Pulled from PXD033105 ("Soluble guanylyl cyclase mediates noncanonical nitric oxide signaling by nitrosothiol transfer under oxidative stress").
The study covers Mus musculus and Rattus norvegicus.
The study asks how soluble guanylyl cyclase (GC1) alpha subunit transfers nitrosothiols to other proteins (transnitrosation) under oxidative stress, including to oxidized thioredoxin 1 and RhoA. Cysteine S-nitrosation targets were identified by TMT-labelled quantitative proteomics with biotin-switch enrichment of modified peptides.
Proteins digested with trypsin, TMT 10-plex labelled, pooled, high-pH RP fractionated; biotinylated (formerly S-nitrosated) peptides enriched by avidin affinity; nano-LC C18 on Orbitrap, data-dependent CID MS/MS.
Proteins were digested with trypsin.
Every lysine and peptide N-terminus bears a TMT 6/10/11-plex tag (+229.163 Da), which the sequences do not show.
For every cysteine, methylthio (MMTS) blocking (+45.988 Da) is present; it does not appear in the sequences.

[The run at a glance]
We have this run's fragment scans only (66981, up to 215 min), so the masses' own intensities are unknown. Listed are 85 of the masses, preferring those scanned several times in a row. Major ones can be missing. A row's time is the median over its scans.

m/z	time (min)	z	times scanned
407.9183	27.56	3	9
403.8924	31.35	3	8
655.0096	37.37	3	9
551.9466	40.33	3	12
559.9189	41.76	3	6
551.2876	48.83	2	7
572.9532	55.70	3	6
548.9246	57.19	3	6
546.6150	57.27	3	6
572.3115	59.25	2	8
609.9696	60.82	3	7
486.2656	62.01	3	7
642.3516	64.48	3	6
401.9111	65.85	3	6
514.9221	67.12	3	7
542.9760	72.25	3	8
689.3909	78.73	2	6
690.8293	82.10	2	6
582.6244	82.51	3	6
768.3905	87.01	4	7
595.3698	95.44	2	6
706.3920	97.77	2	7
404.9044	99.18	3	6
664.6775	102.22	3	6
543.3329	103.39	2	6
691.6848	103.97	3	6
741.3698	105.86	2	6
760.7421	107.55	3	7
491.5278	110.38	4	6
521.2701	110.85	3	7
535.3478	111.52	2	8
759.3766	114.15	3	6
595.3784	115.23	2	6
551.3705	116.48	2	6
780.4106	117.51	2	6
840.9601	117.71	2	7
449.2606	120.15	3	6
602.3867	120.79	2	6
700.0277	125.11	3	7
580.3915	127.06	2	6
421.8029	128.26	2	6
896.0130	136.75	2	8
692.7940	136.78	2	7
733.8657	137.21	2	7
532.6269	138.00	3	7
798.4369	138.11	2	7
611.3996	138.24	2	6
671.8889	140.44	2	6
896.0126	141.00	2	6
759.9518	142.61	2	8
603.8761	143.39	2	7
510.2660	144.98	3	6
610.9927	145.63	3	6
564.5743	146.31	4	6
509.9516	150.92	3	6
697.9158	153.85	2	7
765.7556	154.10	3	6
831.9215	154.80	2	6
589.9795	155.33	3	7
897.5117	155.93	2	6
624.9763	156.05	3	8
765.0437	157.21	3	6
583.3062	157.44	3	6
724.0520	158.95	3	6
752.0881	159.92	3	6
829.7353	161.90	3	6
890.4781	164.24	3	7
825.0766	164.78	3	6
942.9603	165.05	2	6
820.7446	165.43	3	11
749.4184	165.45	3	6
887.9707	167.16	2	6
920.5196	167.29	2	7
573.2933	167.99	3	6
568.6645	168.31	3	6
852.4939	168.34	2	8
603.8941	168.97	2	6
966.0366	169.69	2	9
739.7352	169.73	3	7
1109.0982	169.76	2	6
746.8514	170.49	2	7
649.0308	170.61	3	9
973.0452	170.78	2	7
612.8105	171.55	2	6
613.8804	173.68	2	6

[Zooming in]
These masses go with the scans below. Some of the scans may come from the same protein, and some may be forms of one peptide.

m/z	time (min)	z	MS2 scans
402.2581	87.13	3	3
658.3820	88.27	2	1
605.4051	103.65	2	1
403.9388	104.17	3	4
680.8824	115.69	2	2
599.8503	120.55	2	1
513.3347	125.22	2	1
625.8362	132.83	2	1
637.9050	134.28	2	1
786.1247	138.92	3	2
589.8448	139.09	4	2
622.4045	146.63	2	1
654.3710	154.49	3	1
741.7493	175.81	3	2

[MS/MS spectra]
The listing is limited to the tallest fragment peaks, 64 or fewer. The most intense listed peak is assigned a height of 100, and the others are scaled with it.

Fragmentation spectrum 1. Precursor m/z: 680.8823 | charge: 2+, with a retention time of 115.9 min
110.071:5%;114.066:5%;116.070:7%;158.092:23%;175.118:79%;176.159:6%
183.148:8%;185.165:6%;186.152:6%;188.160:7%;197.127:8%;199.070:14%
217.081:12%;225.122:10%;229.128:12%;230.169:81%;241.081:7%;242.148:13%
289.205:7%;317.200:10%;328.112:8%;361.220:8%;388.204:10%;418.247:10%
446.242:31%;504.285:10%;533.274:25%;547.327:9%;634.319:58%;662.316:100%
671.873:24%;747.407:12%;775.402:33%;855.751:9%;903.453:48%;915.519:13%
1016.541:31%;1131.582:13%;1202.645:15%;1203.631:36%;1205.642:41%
Hits:
  SESELQLVAR: 99%
Peaks accounted for:
y(1)	175.12
y(8)	915.52
b(1)	317.20
b(2)	446.24
b(3)	533.27
b(4)	662.32
b(5)	775.40
b(6)	903.45
b(7)	1016.54
y(1)-NH3	158.09
y(2)-NH3	229.13
a(1)	289.21
a(2)	418.25
a(4)	634.32
a(5)	747.41
p-H2O^2+	671.87
ES-H2O internal	199.07
ES internal	217.08
LQ internal	242.15
intact tag	230.17

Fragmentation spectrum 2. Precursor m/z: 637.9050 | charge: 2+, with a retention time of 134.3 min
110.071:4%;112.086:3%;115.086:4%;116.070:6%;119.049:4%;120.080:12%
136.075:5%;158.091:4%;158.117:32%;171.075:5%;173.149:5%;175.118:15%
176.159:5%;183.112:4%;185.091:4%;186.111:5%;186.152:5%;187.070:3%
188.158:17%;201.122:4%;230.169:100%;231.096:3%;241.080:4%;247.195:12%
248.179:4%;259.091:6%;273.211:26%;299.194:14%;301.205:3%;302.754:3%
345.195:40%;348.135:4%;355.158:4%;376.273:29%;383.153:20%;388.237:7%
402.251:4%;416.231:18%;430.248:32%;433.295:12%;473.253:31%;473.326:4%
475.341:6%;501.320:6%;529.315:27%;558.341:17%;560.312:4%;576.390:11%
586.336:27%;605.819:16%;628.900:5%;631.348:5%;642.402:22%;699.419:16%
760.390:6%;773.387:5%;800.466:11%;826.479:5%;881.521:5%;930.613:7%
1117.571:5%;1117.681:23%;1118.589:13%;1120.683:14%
Hits:
  DAGLLTVK: 99%
Peaks accounted for:
y(1)	376.27
y(2)	475.34
y(3)	576.39
y(7)	930.61
b(1)	345.20
b(2)	416.23
b(3)	473.25
b(4)	586.34
b(5)	699.42
b(6)	800.47
b(7)-H2O	881.52
a(2)	388.24
a(4)	558.34
p-H2O^2+	628.90
intact tag	230.17

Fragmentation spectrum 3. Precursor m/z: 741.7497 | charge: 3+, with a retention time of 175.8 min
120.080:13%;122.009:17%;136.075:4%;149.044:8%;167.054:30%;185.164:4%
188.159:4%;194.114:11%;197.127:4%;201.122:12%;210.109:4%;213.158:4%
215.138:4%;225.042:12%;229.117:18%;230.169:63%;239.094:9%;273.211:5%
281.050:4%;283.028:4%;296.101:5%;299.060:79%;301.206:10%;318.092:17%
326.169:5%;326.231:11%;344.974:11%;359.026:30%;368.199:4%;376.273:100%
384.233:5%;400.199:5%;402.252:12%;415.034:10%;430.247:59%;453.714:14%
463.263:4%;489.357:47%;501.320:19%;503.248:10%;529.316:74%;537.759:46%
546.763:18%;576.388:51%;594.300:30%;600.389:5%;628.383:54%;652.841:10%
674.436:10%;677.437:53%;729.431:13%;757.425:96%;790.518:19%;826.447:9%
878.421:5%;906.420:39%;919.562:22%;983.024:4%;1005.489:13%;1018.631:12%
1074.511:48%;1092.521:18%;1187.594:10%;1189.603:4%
Hits:
  AEVVECVSLVELTSLK: 99%
Peaks accounted for:
y(1)	376.27
y(2)	489.36
y(3)	576.39
y(4)	677.44
y(5)	790.52
y(6)	919.56
y(7)	1018.63
b(1)	301.21
b(2)	430.25
b(3)	529.32
b(4)	628.38
b(5)	757.43
b(6)	906.42
b(7)	1005.49
b(8)	1092.52
b(8)-H2O	1074.51
b(9)-H2O	1187.59
a(1)	273.21
a(2)	402.25
a(3)	501.32
a(4)	600.39
a(5)	729.43
a(6)	878.42
LV-CO internal	185.16
LT-H2O internal	197.13
SL internal	201.12
LV internal	213.16
LT internal	215.14
EV internal	229.12
intact tag	230.17

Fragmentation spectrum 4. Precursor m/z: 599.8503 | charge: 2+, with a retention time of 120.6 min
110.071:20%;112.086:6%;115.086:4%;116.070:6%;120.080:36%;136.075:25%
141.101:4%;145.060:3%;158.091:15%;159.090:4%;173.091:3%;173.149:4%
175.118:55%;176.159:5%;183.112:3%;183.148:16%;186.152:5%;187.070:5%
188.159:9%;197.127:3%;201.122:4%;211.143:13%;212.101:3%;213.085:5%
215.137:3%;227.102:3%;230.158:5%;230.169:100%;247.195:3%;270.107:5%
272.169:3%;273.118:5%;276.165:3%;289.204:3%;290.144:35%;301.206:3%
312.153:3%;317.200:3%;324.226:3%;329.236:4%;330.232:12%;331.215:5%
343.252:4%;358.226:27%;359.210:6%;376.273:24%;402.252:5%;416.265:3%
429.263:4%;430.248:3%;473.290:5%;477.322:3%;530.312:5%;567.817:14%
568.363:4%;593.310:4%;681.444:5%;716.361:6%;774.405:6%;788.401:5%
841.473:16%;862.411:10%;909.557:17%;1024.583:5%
Hits:
  QPLLLDDR: 95%
Peaks accounted for:
y(1)	175.12
y(2)	290.14
y(7)	841.47
b(1)	358.23
b(3)	568.36
b(4)	681.44
b(6)	909.56
b(7)	1024.58
y(1)-NH3	158.09
y(2)-NH3	273.12
a(1)	330.23
PLL internal	324.23
immonium R-NH3	112.09
intact tag	230.17
Probably co-isolated: SVGGSGGGSFGDNLVTR [z=3] - y(2) 276.17, b(2) 416.27, b(3) 473.29, b(4) 530.31, y(7) 774.41, b(8) 788.40

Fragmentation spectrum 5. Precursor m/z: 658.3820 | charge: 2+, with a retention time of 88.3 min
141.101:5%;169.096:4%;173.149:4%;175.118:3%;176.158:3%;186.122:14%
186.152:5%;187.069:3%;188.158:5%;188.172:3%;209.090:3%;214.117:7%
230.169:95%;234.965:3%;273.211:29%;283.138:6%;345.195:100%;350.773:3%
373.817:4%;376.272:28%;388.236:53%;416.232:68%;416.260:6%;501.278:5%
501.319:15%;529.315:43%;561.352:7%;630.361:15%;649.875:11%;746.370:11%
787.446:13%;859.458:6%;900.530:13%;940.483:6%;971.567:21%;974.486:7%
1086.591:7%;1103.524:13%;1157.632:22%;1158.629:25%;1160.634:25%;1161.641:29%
Hits:
  DALEPGQK: 98%
Peaks accounted for:
y(1)	376.27
y(3)	561.35
y(5)	787.45
y(6)	900.53
y(7)	971.57
b(1)	345.20
b(2)	416.23
b(3)	529.32
b(7)	940.48
a(2)	388.24
a(3)	501.32
PGQ internal	283.14
intact tag	230.17

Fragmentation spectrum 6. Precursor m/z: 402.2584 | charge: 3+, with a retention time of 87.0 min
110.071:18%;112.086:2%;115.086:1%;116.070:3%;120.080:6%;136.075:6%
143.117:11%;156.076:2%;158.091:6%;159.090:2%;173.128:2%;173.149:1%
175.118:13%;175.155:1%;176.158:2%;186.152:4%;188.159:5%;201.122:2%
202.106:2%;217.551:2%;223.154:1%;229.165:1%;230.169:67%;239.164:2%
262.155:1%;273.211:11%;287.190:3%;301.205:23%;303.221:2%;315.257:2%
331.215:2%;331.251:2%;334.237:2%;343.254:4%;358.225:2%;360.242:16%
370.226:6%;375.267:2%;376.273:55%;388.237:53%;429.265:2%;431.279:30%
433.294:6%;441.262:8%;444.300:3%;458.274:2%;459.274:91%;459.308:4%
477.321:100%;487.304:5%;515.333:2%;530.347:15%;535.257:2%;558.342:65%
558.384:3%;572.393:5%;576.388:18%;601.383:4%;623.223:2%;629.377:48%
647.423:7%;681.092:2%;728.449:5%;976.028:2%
Hits:
  ASAVAVTK: 99%
Peaks accounted for:
y(1)	376.27
y(2)	477.32
y(2)^2+	239.16
y(3)	576.39
y(4)	647.42
b(1)	301.21
b(2)	388.24
b(3)	459.27
b(4)	558.34
b(5)	629.38
b(6)	728.45
y(2)-H2O	459.31
b(2)-H2O	370.23
b(3)-H2O	441.26
a(1)	273.21
a(2)	360.24
a(3)	431.28
a(4)	530.35
a(5)	601.38
VT-CO internal	173.13
VT internal	201.12
intact tag	230.17

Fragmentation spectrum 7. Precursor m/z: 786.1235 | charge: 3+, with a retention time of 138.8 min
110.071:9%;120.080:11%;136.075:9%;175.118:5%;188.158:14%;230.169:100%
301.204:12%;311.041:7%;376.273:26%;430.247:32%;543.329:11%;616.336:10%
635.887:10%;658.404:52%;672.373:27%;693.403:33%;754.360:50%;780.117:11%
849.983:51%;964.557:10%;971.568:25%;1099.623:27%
Hits:
  AELEIQKDALEPGQK: 99%
Peaks accounted for:
y(1)	376.27
y(4)	658.40
y(7)	971.57
b(1)	301.20
b(2)	430.25
b(3)	543.33
b(4)	672.37
b(7)^2+	635.89
b(8)^2+	693.40
b(11)^2+	849.98
p-H2O^3+	780.12
intact tag	230.17

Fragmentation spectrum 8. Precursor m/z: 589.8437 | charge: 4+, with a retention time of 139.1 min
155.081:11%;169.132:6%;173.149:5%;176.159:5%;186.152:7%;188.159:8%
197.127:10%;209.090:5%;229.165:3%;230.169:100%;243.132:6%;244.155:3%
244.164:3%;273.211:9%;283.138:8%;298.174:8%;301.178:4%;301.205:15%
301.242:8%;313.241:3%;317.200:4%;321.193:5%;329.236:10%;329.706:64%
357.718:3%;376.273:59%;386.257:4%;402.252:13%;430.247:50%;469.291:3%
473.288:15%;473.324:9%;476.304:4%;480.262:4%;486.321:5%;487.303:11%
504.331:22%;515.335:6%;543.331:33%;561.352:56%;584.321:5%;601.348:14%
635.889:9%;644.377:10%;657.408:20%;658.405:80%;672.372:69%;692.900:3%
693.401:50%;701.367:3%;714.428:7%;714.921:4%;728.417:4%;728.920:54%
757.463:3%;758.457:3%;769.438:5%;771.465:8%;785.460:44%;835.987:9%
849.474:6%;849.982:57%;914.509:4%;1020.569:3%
Same neutral mass as scan 7, at another charge and at about the same time. Recurring here: scan 7's b(2), b(3), b(4), b(7)^2+, b(8)^2+, b(11)^2+, y(1) and y(4).
Hits:
  AELEIQKDALEPGQK: 99%
Peaks accounted for:
y(1)	376.27
y(2)	504.33
y(3)	561.35
y(4)	658.41
y(4)^2+	329.71
b(1)	301.21
b(2)	430.25
b(3)	543.33
b(4)	672.37
b(5)	785.46
b(7)^2+	635.89
b(8)^2+	693.40
b(9)^2+	728.92
b(11)^2+	849.98
y(2)-H2O	486.32
y(2)-NH3	487.30
y(2)-NH3^2+	244.16
y(4)-NH3^2+	321.19
y(5)-H2O	769.44
a(1)	273.21
a(2)	402.25
a(3)	515.34
a(4)	644.38
a(5)	757.46
PG internal	155.08
EL internal	243.13
PGQ internal	283.14
KD internal	473.29
QKD internal	601.35
KDAL internal	657.41
IQKD internal	714.43
intact tag	230.17

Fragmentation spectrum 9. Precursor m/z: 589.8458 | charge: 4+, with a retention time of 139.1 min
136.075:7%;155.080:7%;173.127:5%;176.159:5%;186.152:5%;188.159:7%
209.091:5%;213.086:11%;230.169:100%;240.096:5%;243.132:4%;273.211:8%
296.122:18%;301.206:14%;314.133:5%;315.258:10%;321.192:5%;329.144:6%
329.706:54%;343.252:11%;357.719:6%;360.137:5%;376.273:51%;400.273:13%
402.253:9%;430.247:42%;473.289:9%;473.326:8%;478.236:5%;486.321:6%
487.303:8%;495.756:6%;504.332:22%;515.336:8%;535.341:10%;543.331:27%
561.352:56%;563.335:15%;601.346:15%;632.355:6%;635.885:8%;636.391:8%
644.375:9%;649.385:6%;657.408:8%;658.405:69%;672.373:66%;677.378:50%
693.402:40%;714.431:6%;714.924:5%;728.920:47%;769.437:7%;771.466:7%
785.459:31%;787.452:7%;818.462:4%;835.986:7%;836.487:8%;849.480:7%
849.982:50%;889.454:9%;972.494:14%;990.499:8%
Same neutral mass as scan 7, at another charge and at about the same time. The peaks in common include scan 7's b(2), b(3), b(4), b(7)^2+, b(8)^2+, b(11)^2+, y(1) and y(4).
Hits:
  AELEIQKDALEPGQK: 99%
Peaks accounted for:
y(1)	376.27
y(2)	504.33
y(3)	561.35
y(4)	658.41
y(4)^2+	329.71
y(5)	787.45
b(1)	301.21
b(2)	430.25
b(3)	543.33
b(4)	672.37
b(5)	785.46
b(7)^2+	635.89
b(8)^2+	693.40
b(9)^2+	728.92
b(11)^2+	849.98
y(2)-H2O	486.32
y(2)-NH3	487.30
y(4)-NH3^2+	321.19
y(5)-H2O	769.44
a(1)	273.21
a(2)	402.25
a(3)	515.34
a(4)	644.38
PG internal	155.08
EL internal	243.13
KD internal	473.29
QKD internal	601.35
KDAL internal	657.41
IQKD internal	714.43
intact tag	230.17
b(7)^2+ M+1	636.39

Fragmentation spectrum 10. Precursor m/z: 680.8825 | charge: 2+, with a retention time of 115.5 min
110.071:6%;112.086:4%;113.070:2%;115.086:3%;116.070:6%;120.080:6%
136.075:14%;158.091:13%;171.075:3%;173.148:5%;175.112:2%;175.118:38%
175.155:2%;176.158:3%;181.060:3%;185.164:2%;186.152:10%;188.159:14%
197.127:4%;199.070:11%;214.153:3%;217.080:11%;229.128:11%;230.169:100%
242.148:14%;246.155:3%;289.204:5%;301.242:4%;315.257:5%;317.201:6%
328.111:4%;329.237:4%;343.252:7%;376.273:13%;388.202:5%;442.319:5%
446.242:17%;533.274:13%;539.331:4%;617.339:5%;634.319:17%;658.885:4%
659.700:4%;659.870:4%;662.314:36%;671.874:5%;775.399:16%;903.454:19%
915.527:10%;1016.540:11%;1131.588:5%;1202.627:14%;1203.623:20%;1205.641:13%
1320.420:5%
The same precursor as scan 1 and at about the same time. The peaks in common include that scan's b(2), b(3), b(4), b(5), b(6), b(7), y(1) and y(8).
Hits:
  SESELQLVAR: 99%
Peaks accounted for:
y(1)	175.12
y(2)	246.16
y(8)	915.53
b(1)	317.20
b(2)	446.24
b(3)	533.27
b(4)	662.31
b(5)	775.40
b(6)	903.45
b(7)	1016.54
y(1)-NH3	158.09
y(2)-NH3	229.13
a(1)	289.20
a(4)	634.32
p-H2O^2+	671.87
immonium R-NH3	112.09
intact tag	230.17

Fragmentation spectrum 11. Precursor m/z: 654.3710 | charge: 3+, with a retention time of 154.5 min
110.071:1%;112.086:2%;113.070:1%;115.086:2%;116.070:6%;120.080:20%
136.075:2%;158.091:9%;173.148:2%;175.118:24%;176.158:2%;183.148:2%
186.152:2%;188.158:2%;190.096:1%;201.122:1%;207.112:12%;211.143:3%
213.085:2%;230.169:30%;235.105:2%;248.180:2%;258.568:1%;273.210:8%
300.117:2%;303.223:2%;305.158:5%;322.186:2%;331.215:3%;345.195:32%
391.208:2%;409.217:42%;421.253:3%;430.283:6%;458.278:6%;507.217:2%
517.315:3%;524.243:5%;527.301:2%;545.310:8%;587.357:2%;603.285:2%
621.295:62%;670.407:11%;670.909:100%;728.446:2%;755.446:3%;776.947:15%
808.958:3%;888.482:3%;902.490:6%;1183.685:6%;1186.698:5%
Hits:
  DISPLLKDPDSFR: 99%
Peaks accounted for:
y(1)	175.12
y(2)	322.19
y(3)	409.22
y(4)	524.24
y(5)	621.30
y(12)^2+	808.96
b(1)	345.20
b(2)	458.28
b(3)	545.31
b(5)	755.45
b(8)^2+	670.91
b(10)^2+	776.95
y(1)-NH3	158.09
y(2)-NH3	305.16
y(3)-H2O	391.21
y(4)-NH3	507.22
y(5)-H2O	603.29
b(3)-H2O	527.30
a(2)	430.28
a(3)	517.32
PL-CO internal	183.15
IS internal	201.12
SF-CO internal	207.11
PL internal	211.14
DP internal	213.09
SF internal	235.11
PDS internal	300.12
immonium R-NH3	112.09
immonium F	120.08
intact tag	230.17

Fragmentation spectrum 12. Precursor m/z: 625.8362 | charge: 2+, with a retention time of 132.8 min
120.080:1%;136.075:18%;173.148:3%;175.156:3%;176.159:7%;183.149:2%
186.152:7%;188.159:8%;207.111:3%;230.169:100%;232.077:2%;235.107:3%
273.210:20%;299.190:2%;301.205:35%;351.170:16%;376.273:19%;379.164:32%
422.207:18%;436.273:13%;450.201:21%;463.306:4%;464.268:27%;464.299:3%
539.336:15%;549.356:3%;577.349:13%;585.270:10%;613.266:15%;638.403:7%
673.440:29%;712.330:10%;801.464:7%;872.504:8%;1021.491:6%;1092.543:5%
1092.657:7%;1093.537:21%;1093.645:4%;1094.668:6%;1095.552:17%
Hits: unassigned

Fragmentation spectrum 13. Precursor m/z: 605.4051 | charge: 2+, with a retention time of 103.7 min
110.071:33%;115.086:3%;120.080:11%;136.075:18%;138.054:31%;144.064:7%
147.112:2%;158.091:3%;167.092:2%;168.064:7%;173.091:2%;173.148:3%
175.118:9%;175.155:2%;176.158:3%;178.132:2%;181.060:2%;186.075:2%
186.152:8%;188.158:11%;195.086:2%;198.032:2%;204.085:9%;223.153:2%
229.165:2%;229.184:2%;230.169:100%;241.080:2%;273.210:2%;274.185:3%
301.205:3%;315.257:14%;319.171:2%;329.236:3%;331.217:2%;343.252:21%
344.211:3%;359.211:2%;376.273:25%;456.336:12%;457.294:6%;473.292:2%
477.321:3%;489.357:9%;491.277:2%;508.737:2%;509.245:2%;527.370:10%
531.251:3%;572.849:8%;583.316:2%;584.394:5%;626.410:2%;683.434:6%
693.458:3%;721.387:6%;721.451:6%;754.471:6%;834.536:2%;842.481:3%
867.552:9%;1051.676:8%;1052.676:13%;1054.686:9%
Hits:
  LLAGHLK: 99%
Peaks accounted for:
y(1)	376.27
y(2)	489.36
y(3)	626.41
y(4)	683.43
y(5)	754.47
y(6)	867.55
b(1)	343.25
b(2)	456.34
b(3)	527.37
b(4)	584.39
b(5)	721.45
b(6)	834.54
a(1)	315.26
a(5)	693.46
immonium H	110.07
intact tag	230.17

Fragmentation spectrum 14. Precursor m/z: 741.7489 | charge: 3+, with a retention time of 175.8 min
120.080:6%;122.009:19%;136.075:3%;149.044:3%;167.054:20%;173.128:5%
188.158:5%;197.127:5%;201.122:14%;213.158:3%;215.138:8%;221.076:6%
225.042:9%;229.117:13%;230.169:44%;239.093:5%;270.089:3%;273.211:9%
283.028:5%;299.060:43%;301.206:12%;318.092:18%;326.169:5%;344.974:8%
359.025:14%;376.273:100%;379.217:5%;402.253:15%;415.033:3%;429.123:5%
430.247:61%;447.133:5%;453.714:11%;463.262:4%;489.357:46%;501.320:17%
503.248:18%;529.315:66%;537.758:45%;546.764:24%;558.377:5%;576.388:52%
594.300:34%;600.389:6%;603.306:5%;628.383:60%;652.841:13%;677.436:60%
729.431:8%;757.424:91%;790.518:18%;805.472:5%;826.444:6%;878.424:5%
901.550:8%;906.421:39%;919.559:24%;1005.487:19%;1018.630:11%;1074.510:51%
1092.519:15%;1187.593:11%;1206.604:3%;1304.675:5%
Same precursor as scan 3 and at about the same time. The peaks in common include scan 3's b(8), y(1), y(2), y(3), y(4), y(5), y(6) and y(7).
Hits:
  AEVVECVSLVELTSLK: 99%
Peaks accounted for:
y(1)	376.27
y(2)	489.36
y(3)	576.39
y(4)	677.44
y(5)	790.52
y(6)	919.56
y(7)	1018.63
b(1)	301.21
b(2)	430.25
b(3)	529.32
b(4)	628.38
b(5)	757.42
b(6)	906.42
b(7)	1005.49
b(8)	1092.52
b(10)	1304.68
y(3)-H2O	558.38
y(6)-H2O	901.55
b(8)-H2O	1074.51
b(9)-H2O	1187.59
a(1)	273.21
a(2)	402.25
a(3)	501.32
a(4)	600.39
a(5)	729.43
a(6)	878.42
SL-CO internal	173.13
LT-H2O internal	197.13
SL internal	201.12
LV internal	213.16
LT internal	215.14
EV internal	229.12
intact tag	230.17

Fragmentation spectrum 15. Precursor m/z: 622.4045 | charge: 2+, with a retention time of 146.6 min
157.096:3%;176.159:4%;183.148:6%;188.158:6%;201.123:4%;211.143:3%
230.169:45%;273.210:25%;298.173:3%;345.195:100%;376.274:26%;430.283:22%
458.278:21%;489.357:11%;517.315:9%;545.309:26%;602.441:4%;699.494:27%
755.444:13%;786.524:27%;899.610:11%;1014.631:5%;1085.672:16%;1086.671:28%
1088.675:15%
Relative to scan 11, the neutral mass is about 717.30 Da lighter. The peaks in common include that scan's b(1), b(2), b(3) and b(5).
Hits:
  DISPLLK: 95%
Peaks accounted for:
y(1)	376.27
y(2)	489.36
y(3)	602.44
y(4)	699.49
y(5)	786.52
y(6)	899.61
b(1)	345.20
b(2)	458.28
b(3)	545.31
b(5)	755.44
a(2)	430.28
a(3)	517.32
PL-CO internal	183.15
IS internal	201.12
PL internal	211.14
ISP internal	298.17
intact tag	230.17

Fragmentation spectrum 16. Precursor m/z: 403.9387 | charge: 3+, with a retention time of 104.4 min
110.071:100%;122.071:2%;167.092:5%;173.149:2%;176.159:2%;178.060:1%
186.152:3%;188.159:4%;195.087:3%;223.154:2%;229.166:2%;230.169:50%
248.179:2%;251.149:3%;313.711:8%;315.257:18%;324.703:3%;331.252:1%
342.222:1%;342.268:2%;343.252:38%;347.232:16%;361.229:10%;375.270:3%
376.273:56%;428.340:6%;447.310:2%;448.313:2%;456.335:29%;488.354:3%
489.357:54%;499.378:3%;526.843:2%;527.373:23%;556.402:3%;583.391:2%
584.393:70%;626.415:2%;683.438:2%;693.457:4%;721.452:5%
Same neutral mass as scan 13, in a different charge state. Shared peaks include scan 13's b(2), b(3), b(4), b(5), y(1), y(2), y(3) and y(4).
Hits:
  LLAGHLK: 99%
Peaks accounted for:
y(1)	376.27
y(2)	489.36
y(3)	626.42
y(3)^2+	313.71
y(4)	683.44
y(4)^2+	342.22
b(1)	343.25
b(2)	456.34
b(3)	527.37
b(4)	584.39
b(5)	721.45
b(5)^2+	361.23
a(1)	315.26
a(2)	428.34
a(3)	499.38
a(4)	556.40
a(5)	693.46
GH-CO internal	167.09
GH internal	195.09
HL-CO internal	223.15
HL internal	251.15
immonium H	110.07
intact tag	230.17

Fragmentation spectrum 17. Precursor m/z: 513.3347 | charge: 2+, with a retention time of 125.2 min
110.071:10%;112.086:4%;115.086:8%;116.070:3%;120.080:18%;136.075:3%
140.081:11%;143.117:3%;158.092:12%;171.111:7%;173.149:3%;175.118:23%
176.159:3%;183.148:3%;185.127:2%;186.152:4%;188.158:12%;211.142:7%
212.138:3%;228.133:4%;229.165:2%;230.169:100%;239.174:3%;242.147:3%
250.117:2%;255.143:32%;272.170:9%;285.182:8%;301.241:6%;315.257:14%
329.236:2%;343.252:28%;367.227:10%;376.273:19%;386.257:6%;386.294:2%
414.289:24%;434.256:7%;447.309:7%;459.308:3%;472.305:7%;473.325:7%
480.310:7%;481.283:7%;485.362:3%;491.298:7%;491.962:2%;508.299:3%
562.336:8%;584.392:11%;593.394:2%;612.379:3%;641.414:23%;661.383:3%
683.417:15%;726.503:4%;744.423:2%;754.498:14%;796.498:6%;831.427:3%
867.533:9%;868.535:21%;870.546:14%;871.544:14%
Hits:
  LAVAGLPR: 98%
Peaks accounted for:
y(1)	175.12
y(2)	272.17
y(6)	612.38
y(7)	683.42
b(1)	343.25
b(2)	414.29
b(4)	584.39
b(5)	641.41
b(6)	754.50
y(1)-NH3	158.09
y(2)-NH3	255.14
a(1)	315.26
a(2)	386.29
a(3)	485.36
a(6)	726.50
VAG internal	228.13
AVA internal	242.15
immonium R-NH3	112.09
intact tag	230.17

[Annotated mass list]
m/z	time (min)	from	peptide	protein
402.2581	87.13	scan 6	ASAVAVTK	Yjefn3
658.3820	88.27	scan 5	DALEPGQK	Aprt
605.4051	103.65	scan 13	LLAGHLK	Aprt
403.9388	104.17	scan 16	LLAGHLK	Aprt
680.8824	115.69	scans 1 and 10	SESELQLVAR	Aprt
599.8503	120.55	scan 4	QPLLLDDR	Neo1
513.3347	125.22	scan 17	LAVAGLPR	Neo1
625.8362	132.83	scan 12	unknown	-
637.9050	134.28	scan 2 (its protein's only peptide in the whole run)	DAGLLTVK	Ficd (rests on one peptide)
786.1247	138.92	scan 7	AELEIQKDALEPGQK	Aprt
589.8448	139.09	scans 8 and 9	AELEIQKDALEPGQK	Aprt
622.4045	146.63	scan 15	DISPLLK	Aprt (or a close relative)
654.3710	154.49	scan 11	DISPLLKDPDSFR	Aprt
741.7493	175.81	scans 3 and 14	AEVVECVSLVELTSLK	Aprt

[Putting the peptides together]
- Scans 1, 3, 5, 7, 8, 9, 10, 11, 13, 14, 15 and 16: 7 peptides of Adenine phosphoribosyltransferase (Aprt, P36972, Rattus norvegicus). These scans cover residues 2-11, 28-40, 45-51, 108-122 and 148-163 of its 180 residues. 1 of the peptides could also come from a close relative.
- Scans 4 and 17: 2 peptides of Neogenin (Neo1, P97603, Rattus norvegicus). These scans cover residues 115-122 and 159-166 of its 1377 residues.